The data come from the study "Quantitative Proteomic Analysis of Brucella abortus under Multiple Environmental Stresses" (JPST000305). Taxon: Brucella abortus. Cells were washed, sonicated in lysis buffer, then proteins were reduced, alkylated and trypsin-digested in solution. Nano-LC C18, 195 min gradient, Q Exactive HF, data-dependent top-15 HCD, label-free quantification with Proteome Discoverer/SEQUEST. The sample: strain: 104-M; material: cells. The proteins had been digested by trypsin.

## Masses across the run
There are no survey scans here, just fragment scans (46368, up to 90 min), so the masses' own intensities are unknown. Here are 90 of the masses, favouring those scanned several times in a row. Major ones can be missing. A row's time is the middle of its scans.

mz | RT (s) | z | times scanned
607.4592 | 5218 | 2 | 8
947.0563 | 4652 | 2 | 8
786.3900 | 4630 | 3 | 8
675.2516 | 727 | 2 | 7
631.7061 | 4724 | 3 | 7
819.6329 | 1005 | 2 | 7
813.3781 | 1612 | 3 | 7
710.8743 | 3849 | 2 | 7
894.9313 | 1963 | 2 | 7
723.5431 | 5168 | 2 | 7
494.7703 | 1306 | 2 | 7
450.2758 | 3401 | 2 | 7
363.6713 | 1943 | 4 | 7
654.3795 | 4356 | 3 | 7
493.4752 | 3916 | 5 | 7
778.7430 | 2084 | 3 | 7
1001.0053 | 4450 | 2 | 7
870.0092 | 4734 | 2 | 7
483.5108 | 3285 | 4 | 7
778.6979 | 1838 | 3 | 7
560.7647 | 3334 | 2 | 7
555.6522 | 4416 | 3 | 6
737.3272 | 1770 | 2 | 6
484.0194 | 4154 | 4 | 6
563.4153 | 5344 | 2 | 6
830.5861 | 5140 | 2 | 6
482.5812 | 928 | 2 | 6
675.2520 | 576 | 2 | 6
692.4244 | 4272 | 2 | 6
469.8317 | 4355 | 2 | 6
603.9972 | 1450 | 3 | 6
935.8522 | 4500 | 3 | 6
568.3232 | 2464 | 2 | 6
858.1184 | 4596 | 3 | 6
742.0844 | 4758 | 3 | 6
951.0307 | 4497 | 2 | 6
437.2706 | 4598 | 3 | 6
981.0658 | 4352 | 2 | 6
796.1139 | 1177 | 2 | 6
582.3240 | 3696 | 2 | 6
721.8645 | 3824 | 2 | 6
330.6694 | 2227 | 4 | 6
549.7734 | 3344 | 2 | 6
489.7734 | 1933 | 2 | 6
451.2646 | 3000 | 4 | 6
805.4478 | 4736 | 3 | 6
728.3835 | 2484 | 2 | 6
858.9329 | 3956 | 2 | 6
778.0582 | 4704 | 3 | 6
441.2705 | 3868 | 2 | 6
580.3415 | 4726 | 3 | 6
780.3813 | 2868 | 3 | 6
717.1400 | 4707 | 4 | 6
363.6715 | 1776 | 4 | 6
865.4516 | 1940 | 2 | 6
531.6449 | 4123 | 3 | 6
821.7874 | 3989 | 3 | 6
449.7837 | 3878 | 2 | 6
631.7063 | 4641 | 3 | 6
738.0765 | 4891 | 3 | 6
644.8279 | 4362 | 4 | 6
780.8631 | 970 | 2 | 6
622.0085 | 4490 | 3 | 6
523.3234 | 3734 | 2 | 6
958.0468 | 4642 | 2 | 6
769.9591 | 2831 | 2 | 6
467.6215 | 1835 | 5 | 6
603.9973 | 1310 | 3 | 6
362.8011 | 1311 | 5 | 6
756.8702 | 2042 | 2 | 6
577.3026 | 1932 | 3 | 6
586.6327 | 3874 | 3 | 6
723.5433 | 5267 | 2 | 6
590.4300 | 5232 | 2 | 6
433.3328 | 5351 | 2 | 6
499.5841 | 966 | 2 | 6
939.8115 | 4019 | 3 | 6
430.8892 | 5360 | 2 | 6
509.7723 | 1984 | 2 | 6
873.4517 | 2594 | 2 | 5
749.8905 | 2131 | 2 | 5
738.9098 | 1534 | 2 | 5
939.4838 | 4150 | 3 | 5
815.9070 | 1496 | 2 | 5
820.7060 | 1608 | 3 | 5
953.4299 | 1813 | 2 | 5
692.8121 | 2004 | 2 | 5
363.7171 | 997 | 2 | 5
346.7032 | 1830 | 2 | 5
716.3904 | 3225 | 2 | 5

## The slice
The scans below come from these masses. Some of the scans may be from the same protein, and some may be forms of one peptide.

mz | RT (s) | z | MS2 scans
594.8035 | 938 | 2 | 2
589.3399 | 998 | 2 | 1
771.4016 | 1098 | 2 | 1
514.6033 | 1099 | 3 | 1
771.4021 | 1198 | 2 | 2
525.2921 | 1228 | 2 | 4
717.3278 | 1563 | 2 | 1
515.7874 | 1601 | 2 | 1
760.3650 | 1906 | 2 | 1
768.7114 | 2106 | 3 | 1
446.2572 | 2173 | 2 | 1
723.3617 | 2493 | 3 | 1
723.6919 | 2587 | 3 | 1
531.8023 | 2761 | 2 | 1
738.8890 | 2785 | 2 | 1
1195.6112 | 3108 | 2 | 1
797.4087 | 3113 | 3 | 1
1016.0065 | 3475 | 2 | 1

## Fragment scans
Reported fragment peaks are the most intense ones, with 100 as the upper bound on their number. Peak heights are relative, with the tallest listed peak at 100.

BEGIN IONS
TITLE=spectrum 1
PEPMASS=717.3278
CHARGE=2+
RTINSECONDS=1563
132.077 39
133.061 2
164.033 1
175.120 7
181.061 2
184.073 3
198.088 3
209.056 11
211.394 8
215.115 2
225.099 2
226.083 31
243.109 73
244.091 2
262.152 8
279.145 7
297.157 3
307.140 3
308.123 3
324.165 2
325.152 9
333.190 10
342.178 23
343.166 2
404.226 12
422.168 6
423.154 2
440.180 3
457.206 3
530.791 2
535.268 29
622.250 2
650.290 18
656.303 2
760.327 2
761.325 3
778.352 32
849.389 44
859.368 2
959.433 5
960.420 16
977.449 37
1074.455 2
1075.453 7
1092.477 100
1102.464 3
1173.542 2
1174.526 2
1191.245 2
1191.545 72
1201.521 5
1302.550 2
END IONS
Peak annotations:
175.120,y1 +R
262.152,y2 +S
333.190,y3 +A
404.226,y4 +A
535.268,y5 +M
650.290,y6 +D
778.352,y7 +Q
849.389,y8 +A
977.449,y9 +Q
1092.477,y10 +D
1191.545,y11 +V
243.109,b2 +NQ
342.178,b3 +V
457.206,b4 +D
656.303,b6 +QA
761.325,y7-NH3
959.433,y9-H2O
960.420,y9-NH3
1075.453,y10-NH3
1173.542,y11-H2O
1174.526,y11-NH3
225.099,b2-H2O
226.083,b2-NH3
324.165,b3-H2O
325.152,b3-NH3
440.180,b4-NH3
215.115,a2
244.091,int. DQ
Proposed peptides:
1. NQVDQAQDMAASR	0.99
From: Peptidase, M23/M37 family (BruAb1_0900, Q57DL9)

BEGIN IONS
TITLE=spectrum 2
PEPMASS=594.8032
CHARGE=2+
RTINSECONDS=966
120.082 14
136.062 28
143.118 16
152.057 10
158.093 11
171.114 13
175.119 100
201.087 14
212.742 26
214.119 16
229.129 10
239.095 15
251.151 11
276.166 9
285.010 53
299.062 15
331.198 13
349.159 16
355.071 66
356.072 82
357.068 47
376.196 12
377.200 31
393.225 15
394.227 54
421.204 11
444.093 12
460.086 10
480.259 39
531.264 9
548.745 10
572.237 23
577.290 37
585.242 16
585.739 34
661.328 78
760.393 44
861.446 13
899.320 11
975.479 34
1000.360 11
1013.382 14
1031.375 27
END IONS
Peak annotations:
175.119,y1 +R
276.166,y2 +T
661.328,y6
760.393,y7 +V
861.446,y8 +T
975.479,y9 +N
214.119,b2 +VN
158.093,y1-NH3
Proposed peptides:
1. VNNTVNAAETR	0.99
From: Peptidase, M23/M37 family (BruAb1_0900, Q57DL9)

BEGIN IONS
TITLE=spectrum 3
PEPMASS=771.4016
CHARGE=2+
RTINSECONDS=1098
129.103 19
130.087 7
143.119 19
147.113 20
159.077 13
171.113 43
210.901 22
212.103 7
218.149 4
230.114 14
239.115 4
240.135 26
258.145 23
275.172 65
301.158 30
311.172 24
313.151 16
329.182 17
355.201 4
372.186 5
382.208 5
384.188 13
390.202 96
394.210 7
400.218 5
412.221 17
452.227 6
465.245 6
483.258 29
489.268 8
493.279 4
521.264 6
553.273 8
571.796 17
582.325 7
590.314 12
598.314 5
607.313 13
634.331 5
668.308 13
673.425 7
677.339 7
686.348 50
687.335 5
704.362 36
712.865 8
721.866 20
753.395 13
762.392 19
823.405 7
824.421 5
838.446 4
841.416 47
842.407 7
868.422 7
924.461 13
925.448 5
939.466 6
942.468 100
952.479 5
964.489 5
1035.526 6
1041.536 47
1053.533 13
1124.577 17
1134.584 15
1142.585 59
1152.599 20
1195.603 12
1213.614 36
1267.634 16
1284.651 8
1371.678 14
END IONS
Peak annotations:
147.113,y1 +K
218.149,y2 +A
275.172,y3 +G
390.202,y4 +N(+0.98)
489.268,y5 +V
590.314,y6 +T
704.362,y7 +N
841.416,y8 +H
942.468,y9 +T
1041.536,y10 +V
521.264,y10(2+)
1142.585,y11 +T
571.796,y11(2+)
1213.614,y12 +A
607.313,y12(2+)
1284.651,y13 +A
1371.678,y14 +S
686.348,y14(2+)
721.866,y15(2+) +A
171.113,b2 +VA
258.145,b3 +S
329.182,b4 +A
400.218,b5 +A
838.446,b9
952.479,b10 +N
1053.533,b11 +T
1152.599,b12 +V
1267.634,b13 +N(+0.98)
129.103,y1-H2O
130.087,y1-NH3
372.186,y4-H2O
687.335,y7-NH3
823.405,y8-H2O
924.461,y9-H2O
925.448,y9-NH3
1124.577,y11-H2O
1195.603,y12-H2O
598.314,y12-H2O(2+)
677.339,y14-H2O(2+)
712.865,y15-H2O(2+)
240.135,b3-H2O
311.172,b4-H2O
382.208,b5-H2O
483.258,b6-H2O
582.325,b7-H2O
1035.526,b11-H2O
1134.584,b12-H2O
143.119,a2
762.392,precursor-H2O(2+)
159.077,int. AS
212.103,int. ASA-H2O
230.114,int. ASA
239.115,int. TH
452.227,int. VTHN
Proposed peptides:
1. VASAATVTHNTVN(+0.98)GAK	0.99
From: Peptidase, M23/M37 family (BruAb1_0900, Q57DL9)

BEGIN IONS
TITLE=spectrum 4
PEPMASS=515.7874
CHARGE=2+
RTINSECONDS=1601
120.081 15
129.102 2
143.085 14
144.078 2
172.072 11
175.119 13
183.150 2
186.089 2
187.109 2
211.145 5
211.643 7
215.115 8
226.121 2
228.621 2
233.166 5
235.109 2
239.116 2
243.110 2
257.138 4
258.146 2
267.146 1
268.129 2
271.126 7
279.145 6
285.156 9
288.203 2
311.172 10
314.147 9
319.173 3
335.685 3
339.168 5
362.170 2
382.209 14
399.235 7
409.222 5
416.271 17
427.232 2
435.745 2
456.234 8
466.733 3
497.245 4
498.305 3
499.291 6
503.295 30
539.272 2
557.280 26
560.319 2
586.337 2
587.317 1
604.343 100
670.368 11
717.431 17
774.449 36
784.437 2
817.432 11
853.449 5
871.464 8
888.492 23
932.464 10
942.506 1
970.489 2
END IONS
Peak annotations:
175.119,y1 +R
288.203,y2 +I
503.295,y5 +SGA
604.343,y6 +T
717.431,y7 +L
774.449,y8 +G
888.492,y9 +N
314.147,b4
427.232,b5 +L
399.235,y4-NH3
586.337,y6-H2O
587.317,y6-NH3
871.464,y9-NH3
435.745,y9-H2O(2+)
942.506,y10-NH3
239.116,b3-H2O
409.222,b5-H2O
144.078,int. NG-CO
172.072,int. NG
186.089,int. AN
243.110,int. ANG
285.156,int. NGL
Proposed peptides:
1. AANGLTSGAIR	0.99
From: Peptidase, M23/M37 family (BruAb1_0900, Q57DL9)
Further peaks fit a co-eluting peptide: VDFITHGSR (2+), giving y3 319.173, b3 362.170, y4 456.234, y5 557.280, y6 670.368, y7 817.432, y8 932.464

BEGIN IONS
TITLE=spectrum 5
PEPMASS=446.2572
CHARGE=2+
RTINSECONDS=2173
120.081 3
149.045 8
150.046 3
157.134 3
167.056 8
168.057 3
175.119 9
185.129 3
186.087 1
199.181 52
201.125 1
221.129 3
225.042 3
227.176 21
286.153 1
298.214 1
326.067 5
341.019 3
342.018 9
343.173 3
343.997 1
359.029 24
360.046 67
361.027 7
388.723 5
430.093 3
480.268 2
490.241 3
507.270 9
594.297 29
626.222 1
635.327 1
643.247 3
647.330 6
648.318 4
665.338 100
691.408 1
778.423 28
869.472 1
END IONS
Peak annotations:
175.119,y1 +R
507.270,y4 +FGQ
594.297,y5 +S
665.338,y6 +A
778.423,y7 +L
227.176,b2 +IL
298.214,b3 +A
286.153,y2-NH3
343.173,y3-NH3
490.241,y4-NH3
647.330,y6-H2O
648.318,y6-NH3
199.181,a2
157.134,int. LA-CO
185.129,int. LA
186.087,int. GQ
120.081,F immonium
Proposed peptides:
1. ILASFGQR	0.99
From: Peptidase, M23/M37 family (BruAb1_0900, Q57DL9)

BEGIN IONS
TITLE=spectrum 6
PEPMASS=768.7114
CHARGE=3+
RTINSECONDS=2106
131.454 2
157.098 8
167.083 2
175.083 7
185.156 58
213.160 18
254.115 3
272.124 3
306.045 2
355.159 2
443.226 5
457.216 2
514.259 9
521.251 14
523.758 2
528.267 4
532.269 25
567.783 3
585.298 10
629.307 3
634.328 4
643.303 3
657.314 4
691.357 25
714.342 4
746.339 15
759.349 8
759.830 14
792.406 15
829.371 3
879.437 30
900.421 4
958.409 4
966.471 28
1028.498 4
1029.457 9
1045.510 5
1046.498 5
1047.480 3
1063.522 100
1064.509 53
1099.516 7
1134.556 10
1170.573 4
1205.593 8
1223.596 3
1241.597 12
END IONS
Peak annotations:
521.251,y4
634.328,y5 +I
691.357,y6 +G
792.406,y7 +T
879.437,y8 +S
966.471,y9 +S
1063.522,y10 +P
532.269,y10(2+)
1134.556,y11 +A
567.783,y11(2+)
1205.593,y12 +A
1046.498,y20(2+)
213.160,b2 +VI
528.267,b5 +EDA
657.314,b6 +E
900.421,b8 +KD
1028.498,b9 +Q
1099.516,b10 +A
1170.573,b11 +A
1241.597,b12 +A
1045.510,y10-H2O
523.758,y10-NH3(2+)
1223.596,b12-H2O
254.115,int. PSS-H2O
272.124,int. PSS
443.226,int. KDQA
Proposed peptides:
1. VIEDAEKDQAAAPSSTGISQMR	0.99
From: Peptidase, M23/M37 family (BruAb1_0900, Q57DL9)

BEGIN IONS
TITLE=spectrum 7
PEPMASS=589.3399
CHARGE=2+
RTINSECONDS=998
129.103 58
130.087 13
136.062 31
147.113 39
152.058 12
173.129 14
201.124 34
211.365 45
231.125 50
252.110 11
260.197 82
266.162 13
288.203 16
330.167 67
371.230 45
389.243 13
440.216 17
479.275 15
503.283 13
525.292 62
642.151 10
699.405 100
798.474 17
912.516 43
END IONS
Peak annotations:
147.113,y1 +K
260.197,y2 +L
503.283,y4 +DQ
699.405,y6 +PV
798.474,y7 +V
912.516,y8 +N
525.292,y9(2+) +H
266.162,b2 +KH
479.275,b4 +NV
129.103,y1-H2O
130.087,y1-NH3
371.230,y3-NH3
252.110,int. HN
440.216,int. PVDQ
Proposed peptides:
1. KHNVPVDQLK	0.99
From: Peptidase, M23/M37 family (BruAb1_0900, Q57DL9)

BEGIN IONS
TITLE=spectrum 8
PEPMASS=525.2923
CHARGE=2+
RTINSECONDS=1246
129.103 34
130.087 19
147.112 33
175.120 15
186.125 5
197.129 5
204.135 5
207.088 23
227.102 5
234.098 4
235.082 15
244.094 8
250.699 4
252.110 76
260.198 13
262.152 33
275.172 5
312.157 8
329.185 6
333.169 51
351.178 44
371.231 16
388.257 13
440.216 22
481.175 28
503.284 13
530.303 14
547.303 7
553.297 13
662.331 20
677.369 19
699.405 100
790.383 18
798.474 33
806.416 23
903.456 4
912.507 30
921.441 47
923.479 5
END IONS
Relative to scan 7, this peptide measures about 128.10 Da lighter. The peaks in common include scan 7's y1, y2, y4, y6, y7 and y8. Shifted by that mass: scan 7's b4 to 351.178 (b3 here).
Peak annotations:
147.112,y1 +K
260.198,y2 +L
388.257,y3 +Q
503.284,y4 +D
699.405,y6 +PV
798.474,y7 +V
912.507,y8 +N
252.110,b2 +HN
351.178,b3 +V
547.303,b5 +PV
662.331,b6 +D
790.383,b7 +Q
903.456,b8 +L
129.103,y1-H2O
130.087,y1-NH3
371.231,y3-NH3
234.098,b2-H2O
235.082,b2-NH3
333.169,b3-H2O
197.129,int. VP
244.094,int. DQ
312.157,int. PVD
440.216,int. PVDQ
553.297,int. PVDQL
Proposed peptides:
1. HNVPVDQLK	0.99
From: Peptidase, M23/M37 family (BruAb1_0900, Q57DL9)

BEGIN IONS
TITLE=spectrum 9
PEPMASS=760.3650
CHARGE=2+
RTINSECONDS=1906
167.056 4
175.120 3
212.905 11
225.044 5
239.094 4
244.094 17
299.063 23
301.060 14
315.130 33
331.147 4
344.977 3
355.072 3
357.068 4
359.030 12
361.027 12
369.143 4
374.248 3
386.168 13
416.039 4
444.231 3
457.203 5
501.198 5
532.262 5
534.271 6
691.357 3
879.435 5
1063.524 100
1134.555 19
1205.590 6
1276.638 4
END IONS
Against scan 6, the neutral mass is about 784.40 Da lighter. Recurring here: that scan's y6, y8, y10, y10(2+), y11 and y12. Moved by the same mass: that scan's b9 to 244.094 (b2 here), b11 to 386.168 (b4 here), b12 to 457.203 (b5 here).
Peak annotations:
175.120,y1 +R
691.357,y6
879.435,y8 +ST
1063.524,y10 +PS
532.262,y10(2+)
1134.555,y11 +A
1205.590,y12 +A
1276.638,y13 +A
244.094,b2 +DQ
315.130,b3 +A
386.168,b4 +A
457.203,b5 +A
369.143,b4-NH3
Proposed peptides:
1. DQAAAPSSTGISQMR	0.99
From: Peptidase, M23/M37 family (BruAb1_0900, Q57DL9)

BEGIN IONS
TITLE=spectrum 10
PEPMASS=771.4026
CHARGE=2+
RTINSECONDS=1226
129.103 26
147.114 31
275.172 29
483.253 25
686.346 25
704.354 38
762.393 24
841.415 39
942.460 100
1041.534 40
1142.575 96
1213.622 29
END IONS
Same precursor as scan 3, but 2 min later. Recurring here: scan 3's y3, y7, y8, y9, y10, y11, y12 and y14(2+).
Peak annotations:
147.114,y1 +K
275.172,y3 +GA
704.354,y7
841.415,y8 +H
942.460,y9 +T
1041.534,y10 +V
1142.575,y11 +T
1213.622,y12 +A
686.346,y14(2+) +SA
129.103,y1-H2O
483.253,b6-H2O
762.393,precursor-H2O(2+)
Proposed peptides:
1. VASAATVTHNTVN(+0.98)GAK	0.90
2. VASAATVTHN(+0.98)TVNGAK	0.05
The site of the modification is ambiguous.
From: Peptidase, M23/M37 family (BruAb1_0900, Q57DL9)

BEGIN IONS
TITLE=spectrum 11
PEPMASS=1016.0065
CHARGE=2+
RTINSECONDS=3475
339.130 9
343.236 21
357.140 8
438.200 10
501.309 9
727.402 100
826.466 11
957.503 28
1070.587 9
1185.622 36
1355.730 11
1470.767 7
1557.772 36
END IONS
Peak annotations:
343.236,y3 +PVK
501.309,y5 +GT
727.402,y7 +PE
826.466,y8 +V
957.503,y9 +M
1070.587,y10 +I
1185.622,y11 +D
1355.730,y13 +GI
1470.767,y14 +D
1557.772,y15 +S
357.140,b4-H2O
Proposed peptides:
1. EGTSVSDGIDIMVPEGTPVK	0.99
From: Peptidase, M23/M37 family (BruAb1_0900, Q57DL9)

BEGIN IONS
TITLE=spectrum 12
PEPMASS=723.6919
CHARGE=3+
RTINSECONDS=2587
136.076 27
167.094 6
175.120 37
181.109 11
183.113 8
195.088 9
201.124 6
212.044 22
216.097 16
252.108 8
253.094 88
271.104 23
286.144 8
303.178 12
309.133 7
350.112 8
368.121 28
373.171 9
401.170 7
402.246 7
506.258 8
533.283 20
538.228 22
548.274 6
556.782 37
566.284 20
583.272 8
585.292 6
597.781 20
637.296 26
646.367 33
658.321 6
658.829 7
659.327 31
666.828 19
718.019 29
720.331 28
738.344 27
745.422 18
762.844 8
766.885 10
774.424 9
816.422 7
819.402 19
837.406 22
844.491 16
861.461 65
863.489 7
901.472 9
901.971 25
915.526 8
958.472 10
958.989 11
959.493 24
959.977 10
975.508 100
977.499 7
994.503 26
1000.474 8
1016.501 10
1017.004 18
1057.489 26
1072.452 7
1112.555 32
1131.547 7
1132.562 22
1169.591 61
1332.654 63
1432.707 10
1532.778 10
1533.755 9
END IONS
Peak annotations:
175.120,y1 +R
303.178,y2 +Q
402.246,y3 +V
533.283,y4 +M
646.367,y5 +I
774.424,y6 +Q
861.461,y7 +S
975.508,y8 +N
1112.555,y9 +H
556.782,y9(2+)
1169.591,y10 +G
585.292,y10(2+)
1332.654,y11 +Y
666.828,y11(2+)
1532.778,y13 +TV
766.885,y13(2+)
816.422,y14(2+) +V
901.472,y16(2+) +GL
958.989,y17(2+) +N(+0.98)
1016.501,y18(2+) +D
253.094,b2 +HD
368.121,b3 +N(+0.98)
538.228,b5 +GL
637.296,b6 +V
738.344,b7 +T
837.406,b8 +V
1000.474,b9 +Y
1057.489,b10 +G
597.781,b11(2+) +H
958.472,y8-NH3
548.274,y9-NH3(2+)
658.321,y11-NH3(2+)
350.112,b3-H2O
720.331,b7-H2O
819.402,b8-H2O
718.019,precursor-NH3(3+)
167.094,int. GH-CO
183.113,int. VT-H2O
195.088,int. GH
201.124,int. VT
216.097,int. SQ
252.108,int. HN
309.133,int. GHN
401.170,int. DN(+0.98)GL
136.076,Y immonium
959.493,y17(2+)+i
1017.004,y18(2+)+i
Proposed peptides:
1. HDN(+0.98)GLVTVYGHNSQIMVQR	0.99
From: Peptidase, M23/M37 family (BruAb1_0900, Q57DL9)

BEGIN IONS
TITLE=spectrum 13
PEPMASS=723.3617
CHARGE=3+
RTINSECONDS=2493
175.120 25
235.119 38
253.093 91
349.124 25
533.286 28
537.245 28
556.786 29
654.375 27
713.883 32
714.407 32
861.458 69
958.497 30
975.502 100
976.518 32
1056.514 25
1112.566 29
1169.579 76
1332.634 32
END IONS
Against scan 12, the neutral mass is about 0.99 Da lighter. The peaks in common include that scan's y1, y4, y7, y8, y9, y9(2+), y10 and y11. Moved by the same mass, divided by the ion's charge: scan 12's b5 to 537.245, b10 to 1056.514, y17(2+) to 958.497.
Peak annotations:
175.120,y1 +R
533.286,y4 +MVQ
861.458,y7 +SQI
975.502,y8 +N
1112.566,y9 +H
556.786,y9(2+)
1169.579,y10 +G
1332.634,y11 +Y
958.497,y17(2+)
253.093,b2 +HD
537.245,b5 +NGL
1056.514,b10
349.124,b3-H2O
Proposed peptides:
1. HDNGLVTVYGHNSQIMVQR	0.99
From: Peptidase, M23/M37 family (BruAb1_0900, Q57DL9)

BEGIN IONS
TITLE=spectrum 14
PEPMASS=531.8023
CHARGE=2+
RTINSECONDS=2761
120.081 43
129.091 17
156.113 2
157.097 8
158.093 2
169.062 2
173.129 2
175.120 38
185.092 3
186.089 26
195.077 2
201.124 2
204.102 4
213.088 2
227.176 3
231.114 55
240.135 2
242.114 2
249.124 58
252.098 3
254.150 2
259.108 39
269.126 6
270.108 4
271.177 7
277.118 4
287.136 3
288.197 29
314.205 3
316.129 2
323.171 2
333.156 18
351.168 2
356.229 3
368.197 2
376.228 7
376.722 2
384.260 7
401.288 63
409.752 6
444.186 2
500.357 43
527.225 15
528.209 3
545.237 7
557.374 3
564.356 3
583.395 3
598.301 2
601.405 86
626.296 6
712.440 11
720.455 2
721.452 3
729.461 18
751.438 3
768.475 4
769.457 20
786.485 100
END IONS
Peak annotations:
175.120,y1 +R
401.288,y3 +LI
500.357,y4 +V
601.405,y5 +T
729.461,y6 +Q
786.485,y7 +G
277.118,b2 +EF
158.093,y1-NH3
271.177,y2-NH3
384.260,y3-NH3
583.395,y5-H2O
712.440,y6-NH3
356.229,y6-H2O(2+)
768.475,y7-H2O
769.457,y7-NH3
259.108,b2-H2O
316.129,b3-H2O
444.186,b4-H2O
545.237,b5-H2O
249.124,a2
173.129,int. TV-CO
186.089,int. GQ
201.124,int. TV
227.176,int. LI
269.126,int. GQT-H2O
287.136,int. GQT
333.156,int. FGQ
120.081,F immonium
Proposed peptides:
1. EFGQTVLIR	0.99
From: Peptidase, M23/M37 family (BruAb1_0900, Q57DL9)

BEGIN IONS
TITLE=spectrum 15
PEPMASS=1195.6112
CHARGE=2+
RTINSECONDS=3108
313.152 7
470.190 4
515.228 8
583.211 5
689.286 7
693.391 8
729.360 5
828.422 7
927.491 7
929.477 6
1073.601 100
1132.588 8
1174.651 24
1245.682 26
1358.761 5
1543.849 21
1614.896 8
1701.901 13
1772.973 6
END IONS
Peak annotations:
693.391,y7
1073.601,y11
1174.651,y12 +T
1245.682,y13 +A
1358.761,y14 +I
1543.849,y17 +GGA
1614.896,y18 +A
1701.901,y19 +S
1772.973,y20 +A
689.286,b7
470.190,b5-NH3
313.152,int. PTN
515.228,int. PTNMA
Proposed peptides:
1. SSPTNMASAGGAIATPPSVGGAYVVK	0.90
From: Peptidase, M23/M37 family (BruAb1_0900, Q57DL9)

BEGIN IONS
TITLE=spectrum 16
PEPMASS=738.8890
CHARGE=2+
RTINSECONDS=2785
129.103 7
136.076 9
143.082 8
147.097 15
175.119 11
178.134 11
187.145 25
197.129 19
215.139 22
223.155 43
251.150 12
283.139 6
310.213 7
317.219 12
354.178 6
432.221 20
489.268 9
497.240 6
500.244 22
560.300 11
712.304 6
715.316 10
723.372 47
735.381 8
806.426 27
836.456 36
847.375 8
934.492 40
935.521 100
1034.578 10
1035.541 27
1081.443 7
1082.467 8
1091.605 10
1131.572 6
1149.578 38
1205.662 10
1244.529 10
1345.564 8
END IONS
Peak annotations:
317.219,y3 +GLK
489.268,y5 +GD
560.300,y6 +A
723.372,y7 +Y
836.456,y8 +I
935.521,y9 +V
1034.578,y10 +V
1091.605,y11 +G
1205.662,y12 +N
143.082,b2 +AA
129.103,y1-H2O
136.076,Y immonium
Proposed peptides:
1. AAENGVVIYAGDGLK	0.99
From: Peptidase, M23/M37 family (BruAb1_0900, Q57DL9)

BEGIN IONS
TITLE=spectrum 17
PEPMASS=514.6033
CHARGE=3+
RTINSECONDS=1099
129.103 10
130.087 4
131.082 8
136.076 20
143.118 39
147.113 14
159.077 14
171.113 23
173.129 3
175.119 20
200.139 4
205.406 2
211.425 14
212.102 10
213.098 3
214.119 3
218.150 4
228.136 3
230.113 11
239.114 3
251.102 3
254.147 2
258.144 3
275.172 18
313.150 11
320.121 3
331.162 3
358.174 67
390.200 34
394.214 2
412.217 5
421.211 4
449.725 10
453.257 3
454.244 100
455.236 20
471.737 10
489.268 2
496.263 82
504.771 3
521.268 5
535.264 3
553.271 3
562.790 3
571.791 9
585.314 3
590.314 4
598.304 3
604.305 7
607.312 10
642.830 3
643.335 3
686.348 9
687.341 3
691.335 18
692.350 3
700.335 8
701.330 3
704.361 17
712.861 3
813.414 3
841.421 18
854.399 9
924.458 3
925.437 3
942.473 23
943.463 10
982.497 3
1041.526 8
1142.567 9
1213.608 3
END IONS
The same neutral mass as scan 3, in a different charge state and at about the same time. The peaks in common include scan 3's y9, y10, y10(2+), y11, y11(2+), y12, y12(2+) and y14(2+).
Peak annotations:
147.113,y1 +K
218.150,y2 +A
275.172,y3 +G
390.200,y4 +N(+0.98)
489.268,y5 +V
590.314,y6 +T
704.361,y7 +N
841.421,y8 +H
421.211,y8(2+)
942.473,y9 +T
471.737,y9(2+)
1041.526,y10 +V
521.268,y10(2+)
1142.567,y11 +T
571.791,y11(2+)
1213.608,y12 +A
607.312,y12(2+)
642.830,y13(2+) +A
686.348,y14(2+) +S
171.113,b2 +VA
258.144,b3 +S
129.103,y1-H2O
130.087,y1-NH3
200.139,y2-H2O
687.341,y7-NH3
924.458,y9-H2O
925.437,y9-NH3
562.790,y11-H2O(2+)
598.304,y12-H2O(2+)
712.861,y15-H2O(2+)
143.118,a2
212.102,int. ASA-H2O
230.113,int. ASA
331.162,int. SAAT
643.335,y13(2+)+i
Proposed peptides:
1. VASAATVTHNTVN(+0.98)GAK	0.99
From: Peptidase, M23/M37 family (BruAb1_0900, Q57DL9)

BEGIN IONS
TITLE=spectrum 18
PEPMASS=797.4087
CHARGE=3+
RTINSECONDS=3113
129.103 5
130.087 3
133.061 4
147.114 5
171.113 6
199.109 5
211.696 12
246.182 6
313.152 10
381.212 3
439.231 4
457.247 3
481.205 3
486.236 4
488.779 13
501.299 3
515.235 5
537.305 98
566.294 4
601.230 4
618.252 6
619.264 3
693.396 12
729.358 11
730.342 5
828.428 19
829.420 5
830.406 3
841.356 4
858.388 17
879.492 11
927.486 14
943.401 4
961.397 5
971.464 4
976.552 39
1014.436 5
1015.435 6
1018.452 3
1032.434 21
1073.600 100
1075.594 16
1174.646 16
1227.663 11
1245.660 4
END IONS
Same neutral mass as scan 15, in a different charge state and at about the same time. The peaks in common include that scan's y7, y11 and y12.
Peak annotations:
147.114,y1 +K
246.182,y2 +V
693.396,y7
879.492,y9 +SV
976.552,y10 +P
488.779,y10(2+)
1073.600,y11 +P
537.305,y11(2+)
1174.646,y12 +T
618.252,b6
961.397,b11
1032.434,b12 +A
129.103,y1-H2O
130.087,y1-NH3
1227.663,y13-H2O
601.230,b6-NH3
943.401,b11-H2O
1014.436,b12-H2O
1015.435,b12-NH3
171.113,int. PT-CO
199.109,int. PT
313.152,int. PTN
381.212,int. PPSV
Proposed peptides:
1. SSPTNMASAGGAIATPPSVGGAYVVK	0.90
From: Peptidase, M23/M37 family (BruAb1_0900, Q57DL9)

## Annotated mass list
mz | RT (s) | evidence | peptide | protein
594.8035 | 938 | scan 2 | VNNTVNAAETR | Peptidase, M23/M37 family (Q57DL9)
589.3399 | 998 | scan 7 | KHNVPVDQLK | Peptidase, M23/M37 family (Q57DL9)
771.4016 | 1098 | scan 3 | VASAATVTHNTVN(+0.98)GAK | Peptidase, M23/M37 family (Q57DL9)
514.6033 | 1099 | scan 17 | VASAATVTHNTVN(+0.98)GAK | Peptidase, M23/M37 family (Q57DL9)
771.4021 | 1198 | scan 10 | VASAATVTHNTVN(+0.98)GAK (site uncertain) | Peptidase, M23/M37 family (Q57DL9)
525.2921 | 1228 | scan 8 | HNVPVDQLK | Peptidase, M23/M37 family (Q57DL9)
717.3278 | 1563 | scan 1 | NQVDQAQDMAASR | Peptidase, M23/M37 family (Q57DL9)
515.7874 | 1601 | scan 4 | AANGLTSGAIR | Peptidase, M23/M37 family (Q57DL9)
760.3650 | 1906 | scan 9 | DQAAAPSSTGISQMR | Peptidase, M23/M37 family (Q57DL9)
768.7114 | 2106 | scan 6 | VIEDAEKDQAAAPSSTGISQMR | Peptidase, M23/M37 family (Q57DL9)
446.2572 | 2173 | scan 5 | ILASFGQR | Peptidase, M23/M37 family (Q57DL9)
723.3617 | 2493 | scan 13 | HDNGLVTVYGHNSQIMVQR | Peptidase, M23/M37 family (Q57DL9)
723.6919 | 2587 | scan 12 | HDN(+0.98)GLVTVYGHNSQIMVQR | Peptidase, M23/M37 family (Q57DL9)
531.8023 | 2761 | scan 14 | EFGQTVLIR | Peptidase, M23/M37 family (Q57DL9)
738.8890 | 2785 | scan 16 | AAENGVVIYAGDGLK | Peptidase, M23/M37 family (Q57DL9)
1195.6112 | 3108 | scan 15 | SSPTNMASAGGAIATPPSVGGAYVVK | Peptidase, M23/M37 family (Q57DL9)
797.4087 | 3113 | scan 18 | SSPTNMASAGGAIATPPSVGGAYVVK | Peptidase, M23/M37 family (Q57DL9)
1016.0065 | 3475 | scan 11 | EGTSVSDGIDIMVPEGTPVK | Peptidase, M23/M37 family (Q57DL9)

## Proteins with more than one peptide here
- Scans 1, 2, 3, 4, 5, 6, 7, 8, 9, 10, 11, 12, 13, 14, 15, 16, 17 and 18: 14 peptides of Peptidase, M23/M37 family (BruAb1_0900, Q57DL9). These scans cover residues 101-140, 176-201, 212-232, 286-307 and 314-384 of its 427 residues.